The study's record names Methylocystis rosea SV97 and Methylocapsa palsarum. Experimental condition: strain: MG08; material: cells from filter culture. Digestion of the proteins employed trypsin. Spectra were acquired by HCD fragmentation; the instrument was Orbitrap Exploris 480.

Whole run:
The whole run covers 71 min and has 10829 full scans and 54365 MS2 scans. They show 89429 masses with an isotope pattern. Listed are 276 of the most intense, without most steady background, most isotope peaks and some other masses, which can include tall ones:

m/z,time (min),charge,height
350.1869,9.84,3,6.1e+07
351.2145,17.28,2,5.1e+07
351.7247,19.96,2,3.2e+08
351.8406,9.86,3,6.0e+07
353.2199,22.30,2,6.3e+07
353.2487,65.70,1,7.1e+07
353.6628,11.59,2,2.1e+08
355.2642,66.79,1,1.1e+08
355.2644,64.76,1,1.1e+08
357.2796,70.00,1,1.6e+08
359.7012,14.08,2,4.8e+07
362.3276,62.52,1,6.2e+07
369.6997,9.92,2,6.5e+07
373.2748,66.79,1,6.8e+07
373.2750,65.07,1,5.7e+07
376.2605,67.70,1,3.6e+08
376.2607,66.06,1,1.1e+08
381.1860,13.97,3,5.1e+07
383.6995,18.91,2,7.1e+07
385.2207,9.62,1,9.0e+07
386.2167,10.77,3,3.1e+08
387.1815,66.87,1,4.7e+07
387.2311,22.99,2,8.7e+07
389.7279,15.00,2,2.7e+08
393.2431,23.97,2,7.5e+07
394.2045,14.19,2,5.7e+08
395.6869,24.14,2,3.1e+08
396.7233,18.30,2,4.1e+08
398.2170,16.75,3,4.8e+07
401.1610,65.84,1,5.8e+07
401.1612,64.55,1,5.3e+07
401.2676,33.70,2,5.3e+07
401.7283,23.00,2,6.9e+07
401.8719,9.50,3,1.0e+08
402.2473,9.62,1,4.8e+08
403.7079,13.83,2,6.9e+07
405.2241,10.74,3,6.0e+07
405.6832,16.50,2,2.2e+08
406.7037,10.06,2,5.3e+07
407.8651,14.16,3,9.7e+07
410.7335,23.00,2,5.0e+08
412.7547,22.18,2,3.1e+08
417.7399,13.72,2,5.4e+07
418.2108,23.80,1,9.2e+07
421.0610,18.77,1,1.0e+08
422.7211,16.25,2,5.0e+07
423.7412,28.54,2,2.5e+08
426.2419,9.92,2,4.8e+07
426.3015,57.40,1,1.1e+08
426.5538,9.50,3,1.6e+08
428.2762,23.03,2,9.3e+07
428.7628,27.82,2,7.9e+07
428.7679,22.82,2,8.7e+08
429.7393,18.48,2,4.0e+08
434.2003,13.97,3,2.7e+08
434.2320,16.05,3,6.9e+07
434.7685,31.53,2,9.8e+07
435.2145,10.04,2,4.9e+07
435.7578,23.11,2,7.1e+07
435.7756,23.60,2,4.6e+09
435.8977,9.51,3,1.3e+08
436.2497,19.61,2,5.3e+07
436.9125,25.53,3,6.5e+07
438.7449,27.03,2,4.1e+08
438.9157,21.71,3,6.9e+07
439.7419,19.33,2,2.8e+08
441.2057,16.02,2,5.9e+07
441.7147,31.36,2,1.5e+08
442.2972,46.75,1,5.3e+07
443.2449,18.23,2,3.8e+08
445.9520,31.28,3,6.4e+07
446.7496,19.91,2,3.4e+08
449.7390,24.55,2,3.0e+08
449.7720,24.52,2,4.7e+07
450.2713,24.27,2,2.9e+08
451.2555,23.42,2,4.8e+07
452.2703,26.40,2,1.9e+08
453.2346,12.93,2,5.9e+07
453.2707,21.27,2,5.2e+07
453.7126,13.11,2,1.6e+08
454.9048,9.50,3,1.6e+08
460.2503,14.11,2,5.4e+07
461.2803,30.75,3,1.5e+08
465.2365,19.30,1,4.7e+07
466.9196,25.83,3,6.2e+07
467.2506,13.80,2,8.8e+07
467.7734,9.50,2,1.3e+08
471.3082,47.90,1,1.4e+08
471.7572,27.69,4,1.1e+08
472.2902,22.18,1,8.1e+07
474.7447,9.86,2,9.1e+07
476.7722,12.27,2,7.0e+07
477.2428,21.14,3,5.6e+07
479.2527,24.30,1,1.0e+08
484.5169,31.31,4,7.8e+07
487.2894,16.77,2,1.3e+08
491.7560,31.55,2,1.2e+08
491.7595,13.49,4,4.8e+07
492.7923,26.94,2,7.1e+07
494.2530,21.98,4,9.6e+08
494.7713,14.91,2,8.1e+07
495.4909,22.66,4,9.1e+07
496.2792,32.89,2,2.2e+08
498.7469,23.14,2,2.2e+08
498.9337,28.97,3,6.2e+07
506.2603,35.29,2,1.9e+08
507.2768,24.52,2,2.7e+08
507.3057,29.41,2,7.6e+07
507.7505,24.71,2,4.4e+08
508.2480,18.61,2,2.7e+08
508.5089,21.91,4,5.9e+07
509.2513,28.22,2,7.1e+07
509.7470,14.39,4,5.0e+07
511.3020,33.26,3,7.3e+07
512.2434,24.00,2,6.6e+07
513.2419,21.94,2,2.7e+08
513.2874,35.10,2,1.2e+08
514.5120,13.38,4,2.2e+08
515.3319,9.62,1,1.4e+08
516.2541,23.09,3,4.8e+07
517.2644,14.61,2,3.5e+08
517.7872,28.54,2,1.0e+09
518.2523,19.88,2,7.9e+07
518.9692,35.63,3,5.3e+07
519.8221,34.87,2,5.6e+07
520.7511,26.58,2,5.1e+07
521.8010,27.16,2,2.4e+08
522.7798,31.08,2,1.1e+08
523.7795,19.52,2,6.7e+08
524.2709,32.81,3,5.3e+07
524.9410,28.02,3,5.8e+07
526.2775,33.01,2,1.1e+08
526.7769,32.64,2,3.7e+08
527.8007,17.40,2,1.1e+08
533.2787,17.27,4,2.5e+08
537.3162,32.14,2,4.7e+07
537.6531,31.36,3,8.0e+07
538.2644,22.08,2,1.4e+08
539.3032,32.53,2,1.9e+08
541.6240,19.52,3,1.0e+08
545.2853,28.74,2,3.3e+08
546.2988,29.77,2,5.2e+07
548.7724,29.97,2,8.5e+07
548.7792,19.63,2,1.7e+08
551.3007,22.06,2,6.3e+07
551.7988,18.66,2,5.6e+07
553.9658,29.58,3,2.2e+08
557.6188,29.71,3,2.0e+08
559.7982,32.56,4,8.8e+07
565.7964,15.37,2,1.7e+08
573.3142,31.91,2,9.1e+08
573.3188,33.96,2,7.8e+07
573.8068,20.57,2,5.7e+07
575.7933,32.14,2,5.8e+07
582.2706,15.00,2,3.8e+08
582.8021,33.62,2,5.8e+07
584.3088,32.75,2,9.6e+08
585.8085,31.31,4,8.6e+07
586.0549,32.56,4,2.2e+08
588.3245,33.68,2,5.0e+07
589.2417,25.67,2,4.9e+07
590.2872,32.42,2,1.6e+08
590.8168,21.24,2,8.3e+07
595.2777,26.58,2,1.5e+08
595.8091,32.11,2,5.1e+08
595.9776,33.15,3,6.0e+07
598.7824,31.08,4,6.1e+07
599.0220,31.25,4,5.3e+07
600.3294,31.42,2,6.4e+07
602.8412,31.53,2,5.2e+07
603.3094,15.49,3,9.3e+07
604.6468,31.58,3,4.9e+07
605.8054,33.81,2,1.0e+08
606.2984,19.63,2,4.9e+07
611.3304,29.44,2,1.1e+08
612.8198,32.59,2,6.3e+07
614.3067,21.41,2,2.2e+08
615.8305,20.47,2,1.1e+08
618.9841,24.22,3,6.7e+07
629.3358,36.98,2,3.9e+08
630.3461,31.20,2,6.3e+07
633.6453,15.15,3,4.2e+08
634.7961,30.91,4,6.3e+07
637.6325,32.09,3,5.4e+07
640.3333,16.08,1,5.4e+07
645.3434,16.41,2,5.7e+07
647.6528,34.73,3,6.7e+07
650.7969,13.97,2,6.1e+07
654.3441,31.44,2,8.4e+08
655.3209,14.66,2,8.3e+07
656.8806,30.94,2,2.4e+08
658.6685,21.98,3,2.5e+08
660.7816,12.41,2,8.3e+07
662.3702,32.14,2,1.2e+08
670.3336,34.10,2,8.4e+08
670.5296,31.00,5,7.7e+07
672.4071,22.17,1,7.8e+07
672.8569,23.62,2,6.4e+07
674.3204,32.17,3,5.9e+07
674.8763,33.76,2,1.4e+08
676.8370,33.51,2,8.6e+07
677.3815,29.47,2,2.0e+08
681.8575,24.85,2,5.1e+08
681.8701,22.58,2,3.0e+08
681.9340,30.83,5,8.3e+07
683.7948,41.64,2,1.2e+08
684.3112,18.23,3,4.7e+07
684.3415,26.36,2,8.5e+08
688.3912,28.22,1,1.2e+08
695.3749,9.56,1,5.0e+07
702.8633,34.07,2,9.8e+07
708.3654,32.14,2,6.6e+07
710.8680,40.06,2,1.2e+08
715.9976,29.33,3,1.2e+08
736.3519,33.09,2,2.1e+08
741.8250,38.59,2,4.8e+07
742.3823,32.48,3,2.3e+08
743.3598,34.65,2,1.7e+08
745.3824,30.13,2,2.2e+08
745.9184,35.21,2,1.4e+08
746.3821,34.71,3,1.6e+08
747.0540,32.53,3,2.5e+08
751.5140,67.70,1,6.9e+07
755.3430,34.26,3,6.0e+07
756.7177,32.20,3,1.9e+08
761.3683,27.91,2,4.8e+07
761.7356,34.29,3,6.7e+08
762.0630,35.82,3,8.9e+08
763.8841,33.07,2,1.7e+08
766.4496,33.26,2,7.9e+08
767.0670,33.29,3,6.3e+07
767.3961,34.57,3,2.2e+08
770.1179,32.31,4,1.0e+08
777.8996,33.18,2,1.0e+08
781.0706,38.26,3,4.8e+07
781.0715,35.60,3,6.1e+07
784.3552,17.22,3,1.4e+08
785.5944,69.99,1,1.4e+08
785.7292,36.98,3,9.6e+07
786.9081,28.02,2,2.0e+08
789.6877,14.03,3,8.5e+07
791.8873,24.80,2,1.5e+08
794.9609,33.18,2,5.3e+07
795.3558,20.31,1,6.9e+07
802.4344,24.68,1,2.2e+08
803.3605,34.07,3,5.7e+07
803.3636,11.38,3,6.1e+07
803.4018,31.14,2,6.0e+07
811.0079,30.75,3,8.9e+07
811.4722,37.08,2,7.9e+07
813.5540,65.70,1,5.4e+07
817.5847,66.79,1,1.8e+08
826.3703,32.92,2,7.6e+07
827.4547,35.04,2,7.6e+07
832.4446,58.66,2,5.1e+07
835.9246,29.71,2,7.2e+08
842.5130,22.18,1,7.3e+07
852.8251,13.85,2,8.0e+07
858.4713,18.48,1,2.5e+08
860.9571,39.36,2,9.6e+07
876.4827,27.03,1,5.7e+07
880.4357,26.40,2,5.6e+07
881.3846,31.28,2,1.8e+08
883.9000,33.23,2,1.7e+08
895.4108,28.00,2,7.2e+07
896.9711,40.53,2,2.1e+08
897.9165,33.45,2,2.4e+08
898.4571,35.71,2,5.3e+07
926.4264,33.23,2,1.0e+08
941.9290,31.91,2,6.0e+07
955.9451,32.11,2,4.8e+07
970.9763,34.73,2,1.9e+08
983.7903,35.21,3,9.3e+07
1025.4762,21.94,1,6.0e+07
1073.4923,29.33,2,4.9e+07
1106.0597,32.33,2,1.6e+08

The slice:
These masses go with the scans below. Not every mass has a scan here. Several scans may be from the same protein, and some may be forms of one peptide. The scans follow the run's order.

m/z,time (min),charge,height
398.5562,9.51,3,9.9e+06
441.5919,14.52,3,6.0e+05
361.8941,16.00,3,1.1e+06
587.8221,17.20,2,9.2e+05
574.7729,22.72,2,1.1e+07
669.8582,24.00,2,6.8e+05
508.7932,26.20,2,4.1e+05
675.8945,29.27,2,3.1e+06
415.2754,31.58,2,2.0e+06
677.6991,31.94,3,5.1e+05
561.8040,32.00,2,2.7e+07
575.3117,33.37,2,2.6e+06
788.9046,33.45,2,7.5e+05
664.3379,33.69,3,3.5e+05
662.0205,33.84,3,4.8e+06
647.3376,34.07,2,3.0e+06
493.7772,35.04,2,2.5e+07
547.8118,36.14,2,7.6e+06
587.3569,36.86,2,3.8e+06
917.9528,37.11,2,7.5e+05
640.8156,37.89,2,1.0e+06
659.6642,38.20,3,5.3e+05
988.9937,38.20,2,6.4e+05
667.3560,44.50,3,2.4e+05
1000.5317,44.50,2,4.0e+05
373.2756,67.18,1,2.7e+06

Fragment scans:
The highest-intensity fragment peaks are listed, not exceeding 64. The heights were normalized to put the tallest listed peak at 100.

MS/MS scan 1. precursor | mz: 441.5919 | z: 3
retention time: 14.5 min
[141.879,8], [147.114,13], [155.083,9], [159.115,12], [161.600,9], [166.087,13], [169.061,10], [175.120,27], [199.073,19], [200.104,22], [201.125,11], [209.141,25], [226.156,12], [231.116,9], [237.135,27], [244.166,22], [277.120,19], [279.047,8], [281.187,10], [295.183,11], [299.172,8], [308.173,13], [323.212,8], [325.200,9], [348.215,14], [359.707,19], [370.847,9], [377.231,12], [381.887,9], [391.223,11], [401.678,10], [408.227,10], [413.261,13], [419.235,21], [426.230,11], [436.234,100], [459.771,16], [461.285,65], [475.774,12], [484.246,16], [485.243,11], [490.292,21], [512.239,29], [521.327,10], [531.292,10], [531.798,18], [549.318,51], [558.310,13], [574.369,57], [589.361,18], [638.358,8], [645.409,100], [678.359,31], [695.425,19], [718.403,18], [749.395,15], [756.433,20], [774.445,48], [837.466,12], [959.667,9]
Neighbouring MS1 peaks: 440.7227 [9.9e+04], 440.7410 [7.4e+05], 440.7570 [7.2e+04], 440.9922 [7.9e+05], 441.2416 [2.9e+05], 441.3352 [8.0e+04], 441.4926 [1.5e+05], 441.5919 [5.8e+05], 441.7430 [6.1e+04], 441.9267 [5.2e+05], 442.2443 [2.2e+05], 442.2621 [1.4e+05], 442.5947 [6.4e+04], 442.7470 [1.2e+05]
Proposed peptides: {"HVAQIEALTK[Carbamidomethyl]R": "75%"}
Labelled peaks:
b_4: 436.234
y_5: 645.409
y_3: 461.285
y_4: 574.369
b_5: 549.318
y_6: 774.445
b_6: 678.359
y_1: 175.120
b_2: 237.135
a_2: 209.141
internal AQ: 200.104
y_6-H2O: 756.433
b_7: 749.395
b_3: 308.173
internal VAQ: 299.172

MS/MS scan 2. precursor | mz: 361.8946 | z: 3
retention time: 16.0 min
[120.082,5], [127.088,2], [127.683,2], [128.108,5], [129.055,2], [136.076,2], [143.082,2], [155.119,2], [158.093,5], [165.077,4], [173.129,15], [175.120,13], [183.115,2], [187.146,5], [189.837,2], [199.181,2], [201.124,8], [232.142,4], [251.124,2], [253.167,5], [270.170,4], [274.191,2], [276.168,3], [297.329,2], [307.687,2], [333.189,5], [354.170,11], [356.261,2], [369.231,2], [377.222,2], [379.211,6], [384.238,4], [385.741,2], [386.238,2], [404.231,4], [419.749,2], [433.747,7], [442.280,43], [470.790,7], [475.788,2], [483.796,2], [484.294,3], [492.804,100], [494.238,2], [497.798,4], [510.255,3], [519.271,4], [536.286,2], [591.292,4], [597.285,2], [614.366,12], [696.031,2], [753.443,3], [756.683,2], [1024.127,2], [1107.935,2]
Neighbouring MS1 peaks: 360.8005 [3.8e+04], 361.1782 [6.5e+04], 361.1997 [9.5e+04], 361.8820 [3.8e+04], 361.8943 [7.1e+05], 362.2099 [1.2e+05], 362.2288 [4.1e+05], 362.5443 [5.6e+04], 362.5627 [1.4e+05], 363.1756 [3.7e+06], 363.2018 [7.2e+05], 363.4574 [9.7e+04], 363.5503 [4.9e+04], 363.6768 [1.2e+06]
Proposed peptides: {"VTIRPIAGTR": "99%"}
Labelled peaks:
y_9++: 492.804
y_8++: 442.280
a_2: 173.129
y_1: 175.120
y_6: 614.366
b_2: 201.124
y_1-NH3: 158.093
y_3: 333.189
y_4: 404.231
y_9-NH3++: 484.294
y_7-NH3: 753.443
y_2: 276.168
y_9-H2O++: 483.796
y_7++: 385.741
y_7-NH3++: 377.222
y_6++: 307.687
b_2-H2O: 183.115

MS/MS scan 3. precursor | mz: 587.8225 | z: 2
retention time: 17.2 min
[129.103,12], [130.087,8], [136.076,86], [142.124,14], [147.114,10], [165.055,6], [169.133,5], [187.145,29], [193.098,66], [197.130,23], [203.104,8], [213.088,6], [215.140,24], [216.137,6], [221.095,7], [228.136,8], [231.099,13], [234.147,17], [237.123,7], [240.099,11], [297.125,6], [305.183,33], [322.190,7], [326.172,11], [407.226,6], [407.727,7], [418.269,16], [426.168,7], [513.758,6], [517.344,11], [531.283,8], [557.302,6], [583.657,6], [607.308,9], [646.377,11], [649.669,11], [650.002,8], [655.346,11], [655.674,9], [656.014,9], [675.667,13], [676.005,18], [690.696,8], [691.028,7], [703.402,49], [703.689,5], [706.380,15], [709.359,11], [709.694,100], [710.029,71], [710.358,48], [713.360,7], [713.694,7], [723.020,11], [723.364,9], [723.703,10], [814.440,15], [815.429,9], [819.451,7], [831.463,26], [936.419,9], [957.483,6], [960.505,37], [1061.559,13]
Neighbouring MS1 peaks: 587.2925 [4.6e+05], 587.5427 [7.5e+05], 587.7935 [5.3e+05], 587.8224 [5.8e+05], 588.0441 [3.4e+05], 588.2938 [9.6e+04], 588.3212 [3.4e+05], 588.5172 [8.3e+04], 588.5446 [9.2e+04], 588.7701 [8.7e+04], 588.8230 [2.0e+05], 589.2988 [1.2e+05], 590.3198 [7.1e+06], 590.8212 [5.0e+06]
Proposed peptides: {"LTEQGEVIASK": "99%"}
Labelled peaks:
y_7: 703.402
y_9: 960.505
y_3: 305.183
a_2: 187.145
y_8: 831.463
b_2: 215.140
b_2-H2O: 197.130
y_2: 234.147
y_4: 418.269
y_8-NH3: 814.440
y_10: 1061.559
y_1-H2O: 129.103
b_3-H2O: 326.172
y_6: 646.377
y_1: 147.114
y_1-NH3: 130.087
y_10++: 531.283
y_2-H2O: 216.137
y_8-H2O++: 407.226

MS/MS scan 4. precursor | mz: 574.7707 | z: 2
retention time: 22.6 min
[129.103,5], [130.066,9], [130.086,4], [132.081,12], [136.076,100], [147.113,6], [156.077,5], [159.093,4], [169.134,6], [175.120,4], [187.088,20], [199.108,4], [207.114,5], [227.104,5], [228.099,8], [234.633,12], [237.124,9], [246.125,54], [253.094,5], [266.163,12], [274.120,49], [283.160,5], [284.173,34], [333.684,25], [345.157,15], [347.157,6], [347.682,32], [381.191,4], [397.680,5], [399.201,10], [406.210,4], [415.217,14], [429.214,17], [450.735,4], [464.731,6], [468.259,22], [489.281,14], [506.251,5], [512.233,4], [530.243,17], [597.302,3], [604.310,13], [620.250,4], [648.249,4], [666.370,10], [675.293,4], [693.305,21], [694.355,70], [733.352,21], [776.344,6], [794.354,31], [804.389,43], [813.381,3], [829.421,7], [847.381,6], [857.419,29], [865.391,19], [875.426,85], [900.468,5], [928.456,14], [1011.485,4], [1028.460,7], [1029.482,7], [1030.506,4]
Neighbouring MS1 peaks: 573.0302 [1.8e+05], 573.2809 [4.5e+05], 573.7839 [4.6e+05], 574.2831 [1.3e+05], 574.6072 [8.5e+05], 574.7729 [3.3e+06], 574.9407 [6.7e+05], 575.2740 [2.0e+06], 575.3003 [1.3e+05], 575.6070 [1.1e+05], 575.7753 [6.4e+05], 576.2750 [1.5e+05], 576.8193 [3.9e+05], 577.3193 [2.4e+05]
Proposed peptides: {"SWAAEDSLNR": "99%"}
Labelled peaks:
y_8: 875.426
a_2: 246.125
b_2: 274.120
y_7: 804.389
y_8-H2O: 857.419
y_6: 733.352
y_8-H2O++: 429.214
b_3: 345.157
y_4: 489.281
y_5: 604.310
y_1: 175.120
imm W: 159.093

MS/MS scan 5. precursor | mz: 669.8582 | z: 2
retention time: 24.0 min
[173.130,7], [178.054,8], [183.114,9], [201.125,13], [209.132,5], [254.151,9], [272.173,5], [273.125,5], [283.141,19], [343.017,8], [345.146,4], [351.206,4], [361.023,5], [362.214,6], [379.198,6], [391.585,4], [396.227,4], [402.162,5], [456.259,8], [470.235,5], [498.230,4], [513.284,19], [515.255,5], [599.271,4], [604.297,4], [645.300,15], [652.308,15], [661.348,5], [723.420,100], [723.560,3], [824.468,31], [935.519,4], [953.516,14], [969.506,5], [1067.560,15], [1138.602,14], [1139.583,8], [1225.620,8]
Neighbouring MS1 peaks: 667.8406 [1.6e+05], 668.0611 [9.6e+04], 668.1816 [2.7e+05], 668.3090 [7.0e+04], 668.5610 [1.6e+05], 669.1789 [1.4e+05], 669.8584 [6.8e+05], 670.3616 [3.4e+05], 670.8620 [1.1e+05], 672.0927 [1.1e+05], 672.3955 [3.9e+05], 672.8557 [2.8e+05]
Proposed peptides: {"LSANETPLGPSPR": "99%"}
Labelled peaks:
y_7: 723.420
y_8: 824.468
y_5: 513.284
y_10: 1067.560
y_11: 1138.602
y_9: 953.516
b_2: 201.125
b_3-H2O: 254.151
b_2-H2O: 183.114
y_12: 1225.620
y_4: 456.259
a_2: 173.130
y_7++: 362.214
b_5: 515.255
y_2: 272.173
precursor-NH3++: 661.348
b_6-NH3: 599.271
y_9-H2O: 935.519
internal NET: 345.146
b_5-NH3: 498.230

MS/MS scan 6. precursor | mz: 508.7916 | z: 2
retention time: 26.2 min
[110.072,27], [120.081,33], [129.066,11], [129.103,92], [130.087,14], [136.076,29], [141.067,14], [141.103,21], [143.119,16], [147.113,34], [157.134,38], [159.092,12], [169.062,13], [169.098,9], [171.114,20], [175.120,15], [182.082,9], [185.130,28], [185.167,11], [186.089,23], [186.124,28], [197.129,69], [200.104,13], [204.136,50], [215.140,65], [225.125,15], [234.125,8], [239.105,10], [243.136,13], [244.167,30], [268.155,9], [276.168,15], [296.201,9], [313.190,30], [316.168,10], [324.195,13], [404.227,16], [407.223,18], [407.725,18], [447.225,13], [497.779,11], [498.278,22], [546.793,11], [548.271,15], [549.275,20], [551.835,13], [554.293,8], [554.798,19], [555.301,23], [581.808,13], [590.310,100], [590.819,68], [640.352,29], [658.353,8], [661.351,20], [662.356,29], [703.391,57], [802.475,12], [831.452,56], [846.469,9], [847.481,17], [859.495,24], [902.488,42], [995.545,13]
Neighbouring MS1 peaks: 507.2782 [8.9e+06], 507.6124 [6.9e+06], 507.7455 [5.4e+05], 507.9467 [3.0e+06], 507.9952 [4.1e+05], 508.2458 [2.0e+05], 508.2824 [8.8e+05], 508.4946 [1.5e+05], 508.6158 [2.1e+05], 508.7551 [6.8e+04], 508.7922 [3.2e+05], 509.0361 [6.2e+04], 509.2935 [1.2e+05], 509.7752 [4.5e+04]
Proposed peptides: {"IAQLWQTR selected as M+1": "99%"}
Labelled peaks:
y_4: 590.310
y_5: 703.391
y_6: 831.452
y_7: 902.488
a_2: 157.134
b_3: 313.190
b_2: 185.130
y_6-H2O++ M+1: 407.725
y_6-H2O++: 407.223
y_3: 404.227
y_1: 175.120
y_2: 276.168
imm W: 159.092

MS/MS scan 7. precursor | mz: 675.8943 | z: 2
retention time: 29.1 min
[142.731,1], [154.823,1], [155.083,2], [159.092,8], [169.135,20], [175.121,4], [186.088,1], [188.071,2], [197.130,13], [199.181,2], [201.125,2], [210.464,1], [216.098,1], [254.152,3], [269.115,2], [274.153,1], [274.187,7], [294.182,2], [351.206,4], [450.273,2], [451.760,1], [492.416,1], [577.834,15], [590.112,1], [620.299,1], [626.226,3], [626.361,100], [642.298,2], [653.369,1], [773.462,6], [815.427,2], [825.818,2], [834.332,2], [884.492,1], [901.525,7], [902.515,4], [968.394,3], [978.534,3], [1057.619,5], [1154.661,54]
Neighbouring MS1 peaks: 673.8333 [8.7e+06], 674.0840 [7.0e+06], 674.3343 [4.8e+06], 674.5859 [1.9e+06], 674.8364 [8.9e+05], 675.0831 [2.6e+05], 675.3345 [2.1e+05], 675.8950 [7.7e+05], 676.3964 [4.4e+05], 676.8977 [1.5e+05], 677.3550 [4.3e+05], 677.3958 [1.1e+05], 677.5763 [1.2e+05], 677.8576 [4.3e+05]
Proposed peptides: {"VPPGVQGTIVEVR": "99%"}
Labelled peaks:
y_12++: 626.361
y_11: 1154.661
a_2: 169.135
y_11++: 577.834
b_2: 197.130
y_8: 901.525
y_2: 274.187
y_7: 773.462
y_10: 1057.619
b_4: 351.206
y_1: 175.121
internal PGV: 254.152
b_5: 450.273
internal PG: 155.083
b_3: 294.182
y_8-NH3: 884.492
internal QG: 186.088

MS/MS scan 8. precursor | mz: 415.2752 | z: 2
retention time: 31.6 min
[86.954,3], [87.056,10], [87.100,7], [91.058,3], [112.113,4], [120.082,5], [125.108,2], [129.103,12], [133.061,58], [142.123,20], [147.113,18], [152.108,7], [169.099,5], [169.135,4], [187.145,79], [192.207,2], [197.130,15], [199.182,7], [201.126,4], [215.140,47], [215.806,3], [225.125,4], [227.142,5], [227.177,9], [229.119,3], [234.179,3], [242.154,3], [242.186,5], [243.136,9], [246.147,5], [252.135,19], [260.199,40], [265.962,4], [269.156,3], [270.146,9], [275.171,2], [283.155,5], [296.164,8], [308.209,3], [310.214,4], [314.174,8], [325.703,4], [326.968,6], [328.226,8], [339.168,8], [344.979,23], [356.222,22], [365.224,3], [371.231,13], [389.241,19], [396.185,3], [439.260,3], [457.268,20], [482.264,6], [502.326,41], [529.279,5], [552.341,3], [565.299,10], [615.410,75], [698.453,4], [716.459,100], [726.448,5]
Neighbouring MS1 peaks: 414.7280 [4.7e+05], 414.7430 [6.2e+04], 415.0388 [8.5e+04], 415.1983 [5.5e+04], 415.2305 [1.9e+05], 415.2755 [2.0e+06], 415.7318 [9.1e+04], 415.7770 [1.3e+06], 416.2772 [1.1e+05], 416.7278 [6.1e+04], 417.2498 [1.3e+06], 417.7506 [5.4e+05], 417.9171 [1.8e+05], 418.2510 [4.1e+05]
Proposed peptides: {"ITILEIK": "99%"}
Labelled peaks:
y_6: 716.459
a_2: 187.145
y_5: 615.410
b_2: 215.140
y_4: 502.326
y_2: 260.199
internal ILE: 356.222
internal TILE: 457.268
y_3: 389.241
y_1: 147.113
b_2-H2O: 197.130
y_3-H2O: 371.231
y_1-H2O: 129.103
internal LE: 243.136
internal IL: 227.177
b_3: 328.226
internal IL-CO: 199.182
y_2-H2O: 242.186
b_3-H2O: 310.214
internal LE-H2O: 225.125
y_6-H2O: 698.453
b_5-H2O: 552.341
y_5++: 308.209

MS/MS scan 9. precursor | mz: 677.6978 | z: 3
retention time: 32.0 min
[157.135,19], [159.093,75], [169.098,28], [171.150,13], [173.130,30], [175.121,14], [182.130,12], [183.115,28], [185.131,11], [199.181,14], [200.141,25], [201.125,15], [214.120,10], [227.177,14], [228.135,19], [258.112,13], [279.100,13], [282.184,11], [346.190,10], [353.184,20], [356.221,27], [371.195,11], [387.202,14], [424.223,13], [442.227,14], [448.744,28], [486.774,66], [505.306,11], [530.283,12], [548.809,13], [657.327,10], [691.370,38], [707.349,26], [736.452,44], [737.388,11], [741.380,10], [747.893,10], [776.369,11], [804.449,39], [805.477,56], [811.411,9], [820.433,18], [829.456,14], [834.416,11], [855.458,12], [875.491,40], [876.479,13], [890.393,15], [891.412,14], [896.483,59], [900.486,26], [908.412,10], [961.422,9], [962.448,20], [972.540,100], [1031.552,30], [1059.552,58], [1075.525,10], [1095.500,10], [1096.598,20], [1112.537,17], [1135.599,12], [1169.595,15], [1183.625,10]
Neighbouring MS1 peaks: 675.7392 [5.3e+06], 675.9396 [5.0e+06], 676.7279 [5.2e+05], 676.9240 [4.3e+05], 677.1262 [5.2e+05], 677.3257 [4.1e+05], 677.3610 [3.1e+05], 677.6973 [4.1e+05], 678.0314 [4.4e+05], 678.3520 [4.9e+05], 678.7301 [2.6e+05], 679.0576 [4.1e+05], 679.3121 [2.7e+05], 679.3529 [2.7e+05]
Proposed peptides: {"ANLRPAIC[Carbamidomethyl]YPALADASSLK": "90%"}
Labelled peaks:
y_10: 972.540
y_10++: 486.774
b_8: 896.483
b_9: 1059.552
b_7: 736.452
y_9: 875.491
y_8: 804.449
y_7: 691.370
a_9: 1031.552
b_8++: 448.744
b_4++: 228.135
internal ADA: 258.112
b_9++: 530.283
y_11: 1135.599
internal ALAD: 371.195
y_5: 505.306
b_16-NH3++: 834.416
internal PAI: 282.184
y_7++: 346.190

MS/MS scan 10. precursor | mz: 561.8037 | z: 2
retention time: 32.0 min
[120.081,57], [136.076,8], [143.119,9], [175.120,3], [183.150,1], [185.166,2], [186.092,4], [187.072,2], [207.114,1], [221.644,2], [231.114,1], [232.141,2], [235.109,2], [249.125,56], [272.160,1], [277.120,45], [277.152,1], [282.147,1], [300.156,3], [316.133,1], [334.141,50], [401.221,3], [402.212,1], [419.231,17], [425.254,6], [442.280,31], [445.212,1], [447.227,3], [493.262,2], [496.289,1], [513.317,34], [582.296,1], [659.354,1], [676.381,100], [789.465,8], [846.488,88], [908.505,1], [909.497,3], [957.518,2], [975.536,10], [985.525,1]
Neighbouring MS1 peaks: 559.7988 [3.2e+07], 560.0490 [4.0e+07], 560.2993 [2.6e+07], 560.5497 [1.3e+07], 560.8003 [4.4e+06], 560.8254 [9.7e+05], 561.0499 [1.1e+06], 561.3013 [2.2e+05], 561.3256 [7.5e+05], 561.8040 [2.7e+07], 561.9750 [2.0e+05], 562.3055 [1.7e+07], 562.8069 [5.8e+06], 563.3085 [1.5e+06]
Proposed peptides: {"FEGLYAPIGR": "99%"}
Labelled peaks:
y_6: 676.381
y_8: 846.488
imm F: 120.081
a_2: 249.125
b_3: 334.141
b_2: 277.120
y_5: 513.317
y_4: 442.280
a_4: 419.231
y_9: 975.536
y_7: 789.465
imm Y: 136.076
y_4-NH3: 425.254
y_1: 175.120
b_4: 447.227
internal EGL: 300.156
y_2: 232.141
internal EG: 187.072
y_9-H2O: 957.518
internal YA: 235.109
internal EGL-H2O: 282.147
b_3-H2O: 316.133
y_6-NH3: 659.354
y_5-NH3: 496.289
internal YA-CO: 207.114

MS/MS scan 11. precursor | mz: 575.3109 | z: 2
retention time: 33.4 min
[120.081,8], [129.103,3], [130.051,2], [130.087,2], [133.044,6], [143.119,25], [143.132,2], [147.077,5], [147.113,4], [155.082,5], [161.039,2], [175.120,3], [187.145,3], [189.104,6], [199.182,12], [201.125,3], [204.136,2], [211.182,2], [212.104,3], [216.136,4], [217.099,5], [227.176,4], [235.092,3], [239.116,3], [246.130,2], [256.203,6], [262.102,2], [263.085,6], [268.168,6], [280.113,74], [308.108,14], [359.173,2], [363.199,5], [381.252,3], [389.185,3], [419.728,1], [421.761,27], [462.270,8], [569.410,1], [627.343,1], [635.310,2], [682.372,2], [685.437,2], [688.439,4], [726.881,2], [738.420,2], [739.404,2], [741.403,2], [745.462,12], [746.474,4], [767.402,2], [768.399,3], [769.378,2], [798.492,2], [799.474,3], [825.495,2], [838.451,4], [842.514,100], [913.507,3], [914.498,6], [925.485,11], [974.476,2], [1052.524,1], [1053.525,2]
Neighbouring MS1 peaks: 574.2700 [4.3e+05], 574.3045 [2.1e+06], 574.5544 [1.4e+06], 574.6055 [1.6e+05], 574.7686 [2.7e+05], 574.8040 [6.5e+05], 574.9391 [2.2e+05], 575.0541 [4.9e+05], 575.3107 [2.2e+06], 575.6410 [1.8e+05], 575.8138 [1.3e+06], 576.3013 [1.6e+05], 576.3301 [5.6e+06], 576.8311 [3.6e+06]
Proposed peptides: {"C[Carbamidomethyl]FPGLLVSTR": "99%"}
Labelled peaks:
y_8: 842.514
a_2: 280.113
y_8++: 421.761
b_2: 308.108
y_7: 745.462
internal LL-CO: 199.182
imm F: 120.081
y_4: 462.270
internal PGL: 268.168
a_1: 133.044
internal PG: 155.082
y_3: 363.199
y_6: 688.439
internal LL: 227.176
internal PGLL: 381.252
y_1: 175.120
y_8-NH3: 825.495

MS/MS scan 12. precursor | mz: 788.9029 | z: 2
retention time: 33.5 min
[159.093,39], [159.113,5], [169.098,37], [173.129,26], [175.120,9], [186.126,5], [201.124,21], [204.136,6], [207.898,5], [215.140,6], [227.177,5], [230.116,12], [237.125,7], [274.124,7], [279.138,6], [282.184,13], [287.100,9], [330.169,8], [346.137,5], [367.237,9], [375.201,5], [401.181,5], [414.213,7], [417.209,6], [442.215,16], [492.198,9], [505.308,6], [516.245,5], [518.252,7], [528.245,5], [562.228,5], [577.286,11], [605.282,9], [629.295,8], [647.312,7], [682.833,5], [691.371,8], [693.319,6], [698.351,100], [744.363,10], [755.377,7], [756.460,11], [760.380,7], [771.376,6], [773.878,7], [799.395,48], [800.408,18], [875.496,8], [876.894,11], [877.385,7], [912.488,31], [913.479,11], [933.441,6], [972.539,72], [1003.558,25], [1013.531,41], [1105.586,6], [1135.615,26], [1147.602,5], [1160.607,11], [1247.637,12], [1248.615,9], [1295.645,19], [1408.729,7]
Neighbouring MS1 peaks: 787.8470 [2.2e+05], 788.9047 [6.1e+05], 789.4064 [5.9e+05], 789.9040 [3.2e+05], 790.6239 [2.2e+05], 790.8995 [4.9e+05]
Relative to scan 9, the neutral mass is about 454.28 Da lighter. The peaks in common include that scan's y_5, y_7, y_9, y_10 and y_11. Shifted by that mass: that scan's b_8 to 442.215 (b_4 here), b_9 to 605.282 (b_5 here).
Proposed peptides: {"PAIC[Carbamidomethyl]YPALADASSLK": "90%"}
Labelled peaks:
y_10: 972.539
b_2: 169.098
y_11: 1135.615
y_12: 1295.645
b_4: 442.215
b_3: 282.184
a_5: 577.286
internal C[Carbamidomethyl]YPA: 492.198
b_5: 605.282
y_7: 691.371
y_9: 875.496
y_13: 1408.729
y_5: 505.308

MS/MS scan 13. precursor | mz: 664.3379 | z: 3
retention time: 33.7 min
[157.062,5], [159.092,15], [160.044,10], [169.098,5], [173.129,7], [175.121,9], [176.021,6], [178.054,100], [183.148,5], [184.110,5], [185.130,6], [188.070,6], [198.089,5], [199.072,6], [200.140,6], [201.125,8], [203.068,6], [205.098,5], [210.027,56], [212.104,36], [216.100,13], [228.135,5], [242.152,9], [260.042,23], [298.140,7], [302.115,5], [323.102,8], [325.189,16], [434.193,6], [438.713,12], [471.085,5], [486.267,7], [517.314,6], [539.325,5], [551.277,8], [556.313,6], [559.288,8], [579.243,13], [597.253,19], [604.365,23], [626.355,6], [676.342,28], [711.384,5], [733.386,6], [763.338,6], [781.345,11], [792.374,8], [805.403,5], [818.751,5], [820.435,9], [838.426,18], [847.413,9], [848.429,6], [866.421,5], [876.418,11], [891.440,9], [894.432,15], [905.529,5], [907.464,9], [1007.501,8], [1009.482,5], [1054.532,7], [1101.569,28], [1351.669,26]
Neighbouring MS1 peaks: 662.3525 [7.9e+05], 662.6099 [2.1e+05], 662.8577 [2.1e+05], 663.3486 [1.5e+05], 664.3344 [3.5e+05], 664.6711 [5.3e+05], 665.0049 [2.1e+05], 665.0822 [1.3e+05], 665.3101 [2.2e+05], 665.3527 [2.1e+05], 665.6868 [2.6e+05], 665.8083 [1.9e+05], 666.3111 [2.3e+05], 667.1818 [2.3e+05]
Proposed peptides: {"SDLPNIPAEFSSEPFK[Carbamidomethyl]R": "70%"}
Labelled peaks:
y_11++: 676.342
y_11: 1351.669
y_4: 604.365
y_14++: 838.426
y_6: 820.435
y_1: 175.121
y_7: 907.464
y_14+++: 559.288
b_3-H2O: 298.140
y_8: 1054.532
b_2: 203.068
y_5: 733.386

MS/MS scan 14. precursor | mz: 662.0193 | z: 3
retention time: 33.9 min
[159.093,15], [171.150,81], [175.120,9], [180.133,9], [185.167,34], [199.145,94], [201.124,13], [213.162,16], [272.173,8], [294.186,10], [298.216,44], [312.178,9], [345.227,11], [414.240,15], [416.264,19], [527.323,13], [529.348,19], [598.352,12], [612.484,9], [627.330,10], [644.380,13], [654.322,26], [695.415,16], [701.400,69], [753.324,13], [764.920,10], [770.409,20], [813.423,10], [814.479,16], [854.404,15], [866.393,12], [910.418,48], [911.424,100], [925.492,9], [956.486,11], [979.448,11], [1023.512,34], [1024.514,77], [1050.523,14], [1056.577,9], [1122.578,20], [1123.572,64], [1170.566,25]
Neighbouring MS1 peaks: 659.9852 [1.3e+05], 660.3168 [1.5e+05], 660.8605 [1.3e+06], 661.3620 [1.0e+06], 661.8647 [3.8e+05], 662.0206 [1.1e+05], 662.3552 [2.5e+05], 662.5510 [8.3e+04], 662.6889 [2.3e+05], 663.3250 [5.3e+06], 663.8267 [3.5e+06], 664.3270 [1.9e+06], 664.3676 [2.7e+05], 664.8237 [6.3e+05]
Proposed peptides: {"KGDIIADGPSTDLGDLALGR": "99%"}
Labelled peaks:
y_7: 701.400
internal IIA: 298.216
b_12: 1170.566
b_8: 770.409
y_4: 416.264
y_5: 529.348
y_8: 814.479
b_4: 414.240
b_5: 527.323
y_6: 644.380
b_6: 598.352
y_3: 345.227
y_13-H2O++: 627.330
y_1: 175.120

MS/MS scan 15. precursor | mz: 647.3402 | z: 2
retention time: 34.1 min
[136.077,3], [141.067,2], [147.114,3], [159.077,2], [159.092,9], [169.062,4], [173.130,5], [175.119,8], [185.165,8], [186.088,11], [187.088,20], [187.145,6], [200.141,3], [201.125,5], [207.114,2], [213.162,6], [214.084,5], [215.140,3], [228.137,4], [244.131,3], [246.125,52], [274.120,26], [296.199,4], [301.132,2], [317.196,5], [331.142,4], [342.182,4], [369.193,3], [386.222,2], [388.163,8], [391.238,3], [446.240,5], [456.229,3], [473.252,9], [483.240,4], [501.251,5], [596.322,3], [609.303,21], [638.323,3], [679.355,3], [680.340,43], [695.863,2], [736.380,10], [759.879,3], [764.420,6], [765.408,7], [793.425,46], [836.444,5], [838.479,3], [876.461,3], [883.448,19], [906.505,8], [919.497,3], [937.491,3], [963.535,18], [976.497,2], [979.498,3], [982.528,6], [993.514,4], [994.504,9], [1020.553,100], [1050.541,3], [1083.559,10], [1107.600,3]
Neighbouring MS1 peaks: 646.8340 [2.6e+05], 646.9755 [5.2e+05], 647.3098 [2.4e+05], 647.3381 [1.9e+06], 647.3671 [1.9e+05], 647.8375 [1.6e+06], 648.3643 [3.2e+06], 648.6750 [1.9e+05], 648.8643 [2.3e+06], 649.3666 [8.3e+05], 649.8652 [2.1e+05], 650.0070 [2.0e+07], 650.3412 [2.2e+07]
Proposed peptides: {"SWGGLLAYEAAR": "90%"}
Labelled peaks:
y_10: 1020.553
a_2: 246.125
y_7: 793.425
y_6: 680.340
b_2: 274.120
y_5: 609.303
y_9: 963.535
imm W: 159.092
a_5: 473.252
b_4: 388.163
y_8: 906.505
y_1: 175.119
b_5: 501.251
y_3: 317.196
y_4: 446.240
b_5-H2O: 483.240
internal GGL: 228.137
b_3: 331.142
precursor-H2O++: 638.323
imm Y: 136.077
b_6-H2O: 596.322
internal WGG: 301.132

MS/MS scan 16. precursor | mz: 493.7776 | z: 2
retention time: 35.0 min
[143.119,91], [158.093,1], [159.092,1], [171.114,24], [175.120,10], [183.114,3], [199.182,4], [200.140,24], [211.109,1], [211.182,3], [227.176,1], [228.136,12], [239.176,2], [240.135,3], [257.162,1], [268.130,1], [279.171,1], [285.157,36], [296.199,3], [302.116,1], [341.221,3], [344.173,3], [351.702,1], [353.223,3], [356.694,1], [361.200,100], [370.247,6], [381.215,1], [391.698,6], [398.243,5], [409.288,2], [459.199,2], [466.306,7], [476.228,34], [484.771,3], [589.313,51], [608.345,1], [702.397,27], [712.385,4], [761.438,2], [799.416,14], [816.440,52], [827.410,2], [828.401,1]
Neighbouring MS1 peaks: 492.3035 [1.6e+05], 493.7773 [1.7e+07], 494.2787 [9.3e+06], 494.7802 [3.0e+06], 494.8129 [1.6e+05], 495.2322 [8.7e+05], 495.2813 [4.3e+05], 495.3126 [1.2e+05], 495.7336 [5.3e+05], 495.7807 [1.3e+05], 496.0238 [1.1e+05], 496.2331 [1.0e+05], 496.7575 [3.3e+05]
Proposed peptides: {"GLNLIDWR": "99%"}
Labelled peaks:
y_2: 361.200
a_2: 143.119
y_6: 816.440
y_4: 589.313
b_3: 285.157
y_3: 476.228
y_5: 702.397
internal LN-CO: 200.140
b_2: 171.114
y_6-NH3: 799.416
internal LN: 228.136
y_1: 175.120
a_4: 370.247
b_4: 398.243
internal LI-CO: 199.182
y_2-NH3: 344.173
precursor-H2O++: 484.771
internal LNL: 341.221
y_3-NH3: 459.199
b_4-NH3: 381.215
b_3-NH3: 268.130
y_5++: 351.702
a_3: 257.162
imm W: 159.092
internal LI: 227.176
internal DW: 302.116
y_1-NH3: 158.093
b_6-H2O: 608.345

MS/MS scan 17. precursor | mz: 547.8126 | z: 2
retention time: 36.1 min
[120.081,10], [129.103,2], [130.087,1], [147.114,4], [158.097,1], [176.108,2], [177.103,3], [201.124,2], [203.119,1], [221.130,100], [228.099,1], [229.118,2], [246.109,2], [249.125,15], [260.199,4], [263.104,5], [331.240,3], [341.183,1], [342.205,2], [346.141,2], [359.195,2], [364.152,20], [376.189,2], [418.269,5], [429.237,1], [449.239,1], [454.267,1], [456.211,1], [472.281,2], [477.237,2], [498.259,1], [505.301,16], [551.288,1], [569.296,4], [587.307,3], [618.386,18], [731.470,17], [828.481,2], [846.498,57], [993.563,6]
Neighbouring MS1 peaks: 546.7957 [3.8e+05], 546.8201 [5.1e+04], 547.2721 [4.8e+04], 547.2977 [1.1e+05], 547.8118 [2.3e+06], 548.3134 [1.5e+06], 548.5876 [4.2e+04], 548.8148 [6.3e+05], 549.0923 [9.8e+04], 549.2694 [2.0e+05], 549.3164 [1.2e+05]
Proposed peptides: {"TFDLLSSALK": "99%"}
Labelled peaks:
a_2: 221.130
y_8: 846.498
b_3: 364.152
y_6: 618.386
y_7: 731.470
y_5: 505.301
b_2: 249.125
imm F: 120.081
y_9: 993.563
y_4: 418.269
internal FD: 263.104
y_1: 147.114
y_2: 260.199
internal LS: 201.124
y_1-H2O: 129.103
y_8-H2O: 828.481
internal LSSA: 359.195
internal DLL: 342.205
internal DL: 229.118
b_4: 477.237
internal SSA: 246.109
b_3-H2O: 346.141
internal FDL: 376.189
a_4: 449.239
y_1-NH3: 130.087
internal SSA-H2O: 228.099
internal DLLS: 429.237

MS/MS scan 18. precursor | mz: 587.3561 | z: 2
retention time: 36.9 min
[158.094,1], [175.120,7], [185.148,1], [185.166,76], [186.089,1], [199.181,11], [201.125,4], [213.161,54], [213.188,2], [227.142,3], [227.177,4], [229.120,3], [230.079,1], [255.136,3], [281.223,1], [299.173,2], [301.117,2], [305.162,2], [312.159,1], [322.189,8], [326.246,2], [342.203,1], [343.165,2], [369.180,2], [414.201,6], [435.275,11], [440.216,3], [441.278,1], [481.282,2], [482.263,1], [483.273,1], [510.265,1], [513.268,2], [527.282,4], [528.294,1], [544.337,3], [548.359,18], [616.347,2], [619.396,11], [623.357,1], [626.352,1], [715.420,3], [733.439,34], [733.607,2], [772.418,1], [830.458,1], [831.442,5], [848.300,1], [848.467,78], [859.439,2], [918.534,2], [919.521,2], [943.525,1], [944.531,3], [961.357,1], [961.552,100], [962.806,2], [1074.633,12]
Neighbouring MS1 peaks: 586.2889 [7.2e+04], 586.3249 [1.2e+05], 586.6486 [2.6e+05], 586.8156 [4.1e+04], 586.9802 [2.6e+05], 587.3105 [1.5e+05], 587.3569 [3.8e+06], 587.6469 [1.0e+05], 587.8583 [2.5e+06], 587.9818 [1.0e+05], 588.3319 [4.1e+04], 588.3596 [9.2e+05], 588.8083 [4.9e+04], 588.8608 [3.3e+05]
Proposed peptides: {"VLIDNALIFR": "99%"}
Labelled peaks:
y_8: 961.552
y_7: 848.467
a_2: 185.166
b_2: 213.161
y_6: 733.439
y_4: 548.359
y_9: 1074.633
y_5: 619.396
internal LI-CO: 199.181
y_3: 435.275
y_2: 322.189
y_1: 175.120
internal IDNA: 414.201
y_7-NH3: 831.442
internal ID-CO: 201.125
internal LI: 227.177
y_8-NH3: 944.531
internal ID: 229.120
internal IDN: 343.165
b_3: 326.246
internal DNA: 301.117
y_8++: 481.282
internal NAL: 299.173
y_2-NH3: 305.162
internal NA: 186.089
internal LID: 342.203
internal DN: 230.079
y_7-H2O: 830.458
y_1-NH3: 158.094
b_6: 626.352
b_4: 441.278

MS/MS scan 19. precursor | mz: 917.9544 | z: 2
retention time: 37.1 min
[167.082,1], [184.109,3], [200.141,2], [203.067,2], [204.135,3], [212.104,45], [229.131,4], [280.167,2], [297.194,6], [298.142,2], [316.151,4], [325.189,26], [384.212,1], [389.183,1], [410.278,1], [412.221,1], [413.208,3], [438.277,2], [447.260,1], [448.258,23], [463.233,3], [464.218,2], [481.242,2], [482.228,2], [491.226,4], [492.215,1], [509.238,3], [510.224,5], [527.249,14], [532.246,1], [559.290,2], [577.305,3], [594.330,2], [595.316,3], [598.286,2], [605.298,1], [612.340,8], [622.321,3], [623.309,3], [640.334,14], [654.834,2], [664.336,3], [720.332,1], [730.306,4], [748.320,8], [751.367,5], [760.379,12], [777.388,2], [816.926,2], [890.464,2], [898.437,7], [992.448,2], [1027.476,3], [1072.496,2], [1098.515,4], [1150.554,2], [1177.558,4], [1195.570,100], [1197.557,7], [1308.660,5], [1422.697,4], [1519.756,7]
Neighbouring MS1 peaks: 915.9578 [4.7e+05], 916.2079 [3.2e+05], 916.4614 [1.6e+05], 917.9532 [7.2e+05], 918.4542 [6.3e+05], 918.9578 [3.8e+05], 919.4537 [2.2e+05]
Proposed peptides: no confident match

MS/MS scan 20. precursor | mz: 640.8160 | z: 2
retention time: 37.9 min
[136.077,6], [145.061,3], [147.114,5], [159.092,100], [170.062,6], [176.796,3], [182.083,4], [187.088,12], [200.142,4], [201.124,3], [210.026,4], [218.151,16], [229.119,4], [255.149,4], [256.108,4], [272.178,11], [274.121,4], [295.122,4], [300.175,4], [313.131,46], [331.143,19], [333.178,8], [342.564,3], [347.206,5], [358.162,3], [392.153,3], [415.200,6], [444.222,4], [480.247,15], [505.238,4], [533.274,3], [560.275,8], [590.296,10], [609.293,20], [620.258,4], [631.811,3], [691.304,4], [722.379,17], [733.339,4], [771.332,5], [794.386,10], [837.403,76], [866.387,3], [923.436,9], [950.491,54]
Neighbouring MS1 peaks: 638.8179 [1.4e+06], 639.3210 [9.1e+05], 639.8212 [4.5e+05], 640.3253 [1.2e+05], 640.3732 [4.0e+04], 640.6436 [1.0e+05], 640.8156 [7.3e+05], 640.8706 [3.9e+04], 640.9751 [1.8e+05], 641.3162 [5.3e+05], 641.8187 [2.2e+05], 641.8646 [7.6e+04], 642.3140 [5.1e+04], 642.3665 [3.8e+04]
Proposed peptides: {"GSWLDIEFDAK": "99%"}
Labelled peaks:
imm W: 159.092
y_7: 837.403
y_8: 950.491
b_3-H2O: 313.131
y_5: 609.293
b_3: 331.143
y_6: 722.379
y_2: 218.151
y_4: 480.247
internal WL-CO: 272.178
y_3: 333.178
y_9-NH3++: 560.275
internal WLD: 415.200
y_1: 147.114
internal WL: 300.175
internal SW: 274.121
internal LD: 229.119
y_2-H2O: 200.142
b_4: 444.222
internal SW-H2O: 256.108
internal DIE: 358.162
y_2-NH3: 201.124
precursor-H2O++: 631.811
b_2: 145.061

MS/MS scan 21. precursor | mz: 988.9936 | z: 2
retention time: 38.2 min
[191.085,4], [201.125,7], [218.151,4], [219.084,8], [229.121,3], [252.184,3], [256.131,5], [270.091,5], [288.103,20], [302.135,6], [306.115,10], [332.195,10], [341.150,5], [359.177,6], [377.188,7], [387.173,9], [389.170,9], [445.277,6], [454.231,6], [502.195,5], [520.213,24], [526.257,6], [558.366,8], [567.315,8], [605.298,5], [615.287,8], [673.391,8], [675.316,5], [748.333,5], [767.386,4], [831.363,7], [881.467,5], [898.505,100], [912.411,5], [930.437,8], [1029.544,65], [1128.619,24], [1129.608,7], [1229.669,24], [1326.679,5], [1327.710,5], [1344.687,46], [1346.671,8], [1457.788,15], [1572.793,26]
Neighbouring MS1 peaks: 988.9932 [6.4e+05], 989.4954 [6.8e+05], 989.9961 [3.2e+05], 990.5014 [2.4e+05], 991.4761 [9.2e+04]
Proposed peptides: {"MSSVDIDTVMPQDLINAK": "99%"}
Labelled peaks:
y_8: 898.505
y_9: 1029.544
y_12: 1344.687
y_14: 1572.793
y_10: 1128.619
b_5: 520.213
y_11: 1229.669
b_3-H2O: 288.103
y_13: 1457.788
y_3: 332.195
b_3: 306.115
b_4-H2O: 387.173
internal SSVD: 389.170
b_2: 219.084
b_6-H2O: 615.287
y_6: 673.391
internal PQDLI: 567.315
y_5: 558.366
b_9-H2O: 930.437
b_8-H2O: 831.363
y_2-NH3: 201.125
internal PQDL: 454.231
internal SVD: 302.135
y_4: 445.277
y_12-H2O: 1326.679
b_7: 748.333
b_5-H2O: 502.195
y_8-NH3: 881.467
internal PQD: 341.150
y_2: 218.151
a_2: 191.085
internal DI: 229.121

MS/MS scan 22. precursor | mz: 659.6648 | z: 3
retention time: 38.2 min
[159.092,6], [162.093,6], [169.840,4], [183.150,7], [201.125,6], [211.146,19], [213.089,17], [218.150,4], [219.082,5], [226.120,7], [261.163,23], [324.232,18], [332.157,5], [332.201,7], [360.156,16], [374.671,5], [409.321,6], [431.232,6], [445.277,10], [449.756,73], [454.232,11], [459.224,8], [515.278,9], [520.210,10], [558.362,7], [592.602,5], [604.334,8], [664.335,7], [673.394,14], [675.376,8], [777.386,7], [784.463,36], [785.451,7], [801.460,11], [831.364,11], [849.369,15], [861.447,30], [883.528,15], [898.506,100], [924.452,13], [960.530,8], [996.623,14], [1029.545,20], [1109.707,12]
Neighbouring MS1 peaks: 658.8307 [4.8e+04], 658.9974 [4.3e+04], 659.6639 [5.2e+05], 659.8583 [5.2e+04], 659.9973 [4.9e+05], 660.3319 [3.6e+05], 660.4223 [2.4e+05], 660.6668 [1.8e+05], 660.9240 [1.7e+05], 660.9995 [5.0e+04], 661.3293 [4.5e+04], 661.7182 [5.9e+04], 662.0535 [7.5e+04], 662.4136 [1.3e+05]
The same neutral mass as scan 21, in a different charge state and at about the same time. Recurring here: scan 21's b_5, y_2, y_3, y_4, y_5, y_6, y_8 and y_9.
Proposed peptides: {"MSSVDIDTVMPQDLINAK": "99%"}
Labelled peaks:
y_8: 898.506
y_8++: 449.756
y_9: 1029.545
b_8: 849.369
y_6: 673.394
internal PQDL: 454.232
b_8-H2O: 831.364
y_7: 801.460
b_5: 520.210
y_4: 445.277
y_9++: 515.278
y_12-NH3++: 664.335
y_5: 558.362
internal PQ: 226.120
y_3: 332.201
y_2-NH3: 201.125
b_2: 219.082
y_2: 218.150

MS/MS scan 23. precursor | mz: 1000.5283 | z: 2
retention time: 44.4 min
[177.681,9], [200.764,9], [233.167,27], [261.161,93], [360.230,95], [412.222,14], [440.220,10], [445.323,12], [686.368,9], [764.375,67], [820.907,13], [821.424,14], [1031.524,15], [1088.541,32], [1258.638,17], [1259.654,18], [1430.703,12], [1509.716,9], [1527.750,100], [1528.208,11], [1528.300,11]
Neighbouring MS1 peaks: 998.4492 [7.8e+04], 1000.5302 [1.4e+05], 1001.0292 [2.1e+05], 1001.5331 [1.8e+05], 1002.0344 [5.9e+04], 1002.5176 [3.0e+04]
Proposed peptides: {"LFVLPGDGIGPEVMAEVEK": "90%"}
Labelled peaks:
y_15: 1527.750
b_3: 360.230
b_2: 261.161
y_15++: 764.375
y_10: 1088.541
a_2: 233.167
y_12: 1258.638
y_9: 1031.524
y_16++: 820.907
y_14: 1430.703
internal PGDGI: 440.220
y_15-H2O: 1509.716

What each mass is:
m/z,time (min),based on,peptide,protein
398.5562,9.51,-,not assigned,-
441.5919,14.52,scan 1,HVAQIEALTK[Carbamidomethyl]R (uncertain),"Peptidyl-prolyl cis-trans isomerase (A0A1I4C5F7), if the peptide is right"
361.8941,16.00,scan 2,VTIRPIAGTR,trpE
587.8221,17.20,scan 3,LTEQGEVIASK,ppc
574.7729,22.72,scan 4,SWAAEDSLNR,Amino acid adenylation domain-containing protein (A0A1I3W7L2)
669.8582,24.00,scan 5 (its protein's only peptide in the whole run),LSANETPLGPSPR,hisC (rests on one peptide)
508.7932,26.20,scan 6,IAQLWQTR selected as M+1,ppc
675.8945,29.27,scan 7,VPPGVQGTIVEVR,rpoB
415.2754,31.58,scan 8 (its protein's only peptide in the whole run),ITILEIK,Tetratricopeptide (TPR) repeat (A0A1I3Z5M0) (rests on one peptide)
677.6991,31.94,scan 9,ANLRPAIC[Carbamidomethyl]YPALADASSLK,leuB
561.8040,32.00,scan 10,FEGLYAPIGR,Amino acid adenylation domain-containing protein (A0A1I3W7L2)
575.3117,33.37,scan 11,C[Carbamidomethyl]FPGLLVSTR,Amino acid adenylation domain-containing protein (A0A1I3W7L2)
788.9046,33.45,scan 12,PAIC[Carbamidomethyl]YPALADASSLK,leuB
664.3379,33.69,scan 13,SDLPNIPAEFSSEPFK[Carbamidomethyl]R (uncertain),"Peptidyl-prolyl cis-trans isomerase (A0A1I4C5F7), if the peptide is right"
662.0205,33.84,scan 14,KGDIIADGPSTDLGDLALGR,rpoB
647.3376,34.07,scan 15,SWGGLLAYEAAR,Amino acid adenylation domain-containing protein (A0A1I3W7L2)
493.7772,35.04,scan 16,GLNLIDWR,Amino acid adenylation domain-containing protein (A0A1I3W7L2)
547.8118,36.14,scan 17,TFDLLSSALK,Amino acid adenylation domain-containing protein (A0A1I3W7L2)
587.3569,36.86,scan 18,VLIDNALIFR,Amino acid adenylation domain-containing protein (A0A1I3W7L2)
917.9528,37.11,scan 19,not assigned,-
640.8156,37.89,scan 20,GSWLDIEFDAK,rpoB
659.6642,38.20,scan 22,MSSVDIDTVMPQDLINAK,rpoB
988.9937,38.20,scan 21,MSSVDIDTVMPQDLINAK,rpoB
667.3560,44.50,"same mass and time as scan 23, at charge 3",LFVLPGDGIGPEVMAEVEK,leuB
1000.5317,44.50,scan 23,LFVLPGDGIGPEVMAEVEK,leuB
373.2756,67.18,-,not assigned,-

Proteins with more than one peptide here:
- Scans 3 and 6: 2 peptides of Phosphoenolpyruvate carboxylase (ppc, A0A1I3YDT7). These scans cover residues 212-219 and 663-673 of its 936 residues.
- Scans 4, 10, 11, 15, 16, 17 and 18: 7 peptides of Amino acid adenylation domain-containing protein (SAMN05444581_101402, A0A1I3W7L2). These scans cover residues 748-757, 785-794, 1080-1089, 1148-1159, 1257-1266 and 1279-1296 of its 1358 residues.
- Scans 7, 14, 20, 21 and 22: 4 peptides of DNA-directed RNA polymerase subunit beta (rpoB, A0A1I3WXN8). These scans cover residues 191-201, 491-508, 790-809 and 931-943 of its 1376 residues.
- Scans 9, 12 and 23: 3 peptides of 3-isopropylmalate dehydrogenase (leuB, A0A1I4BH20). These scans cover residues 6-24 and 104-122 of its 370 residues.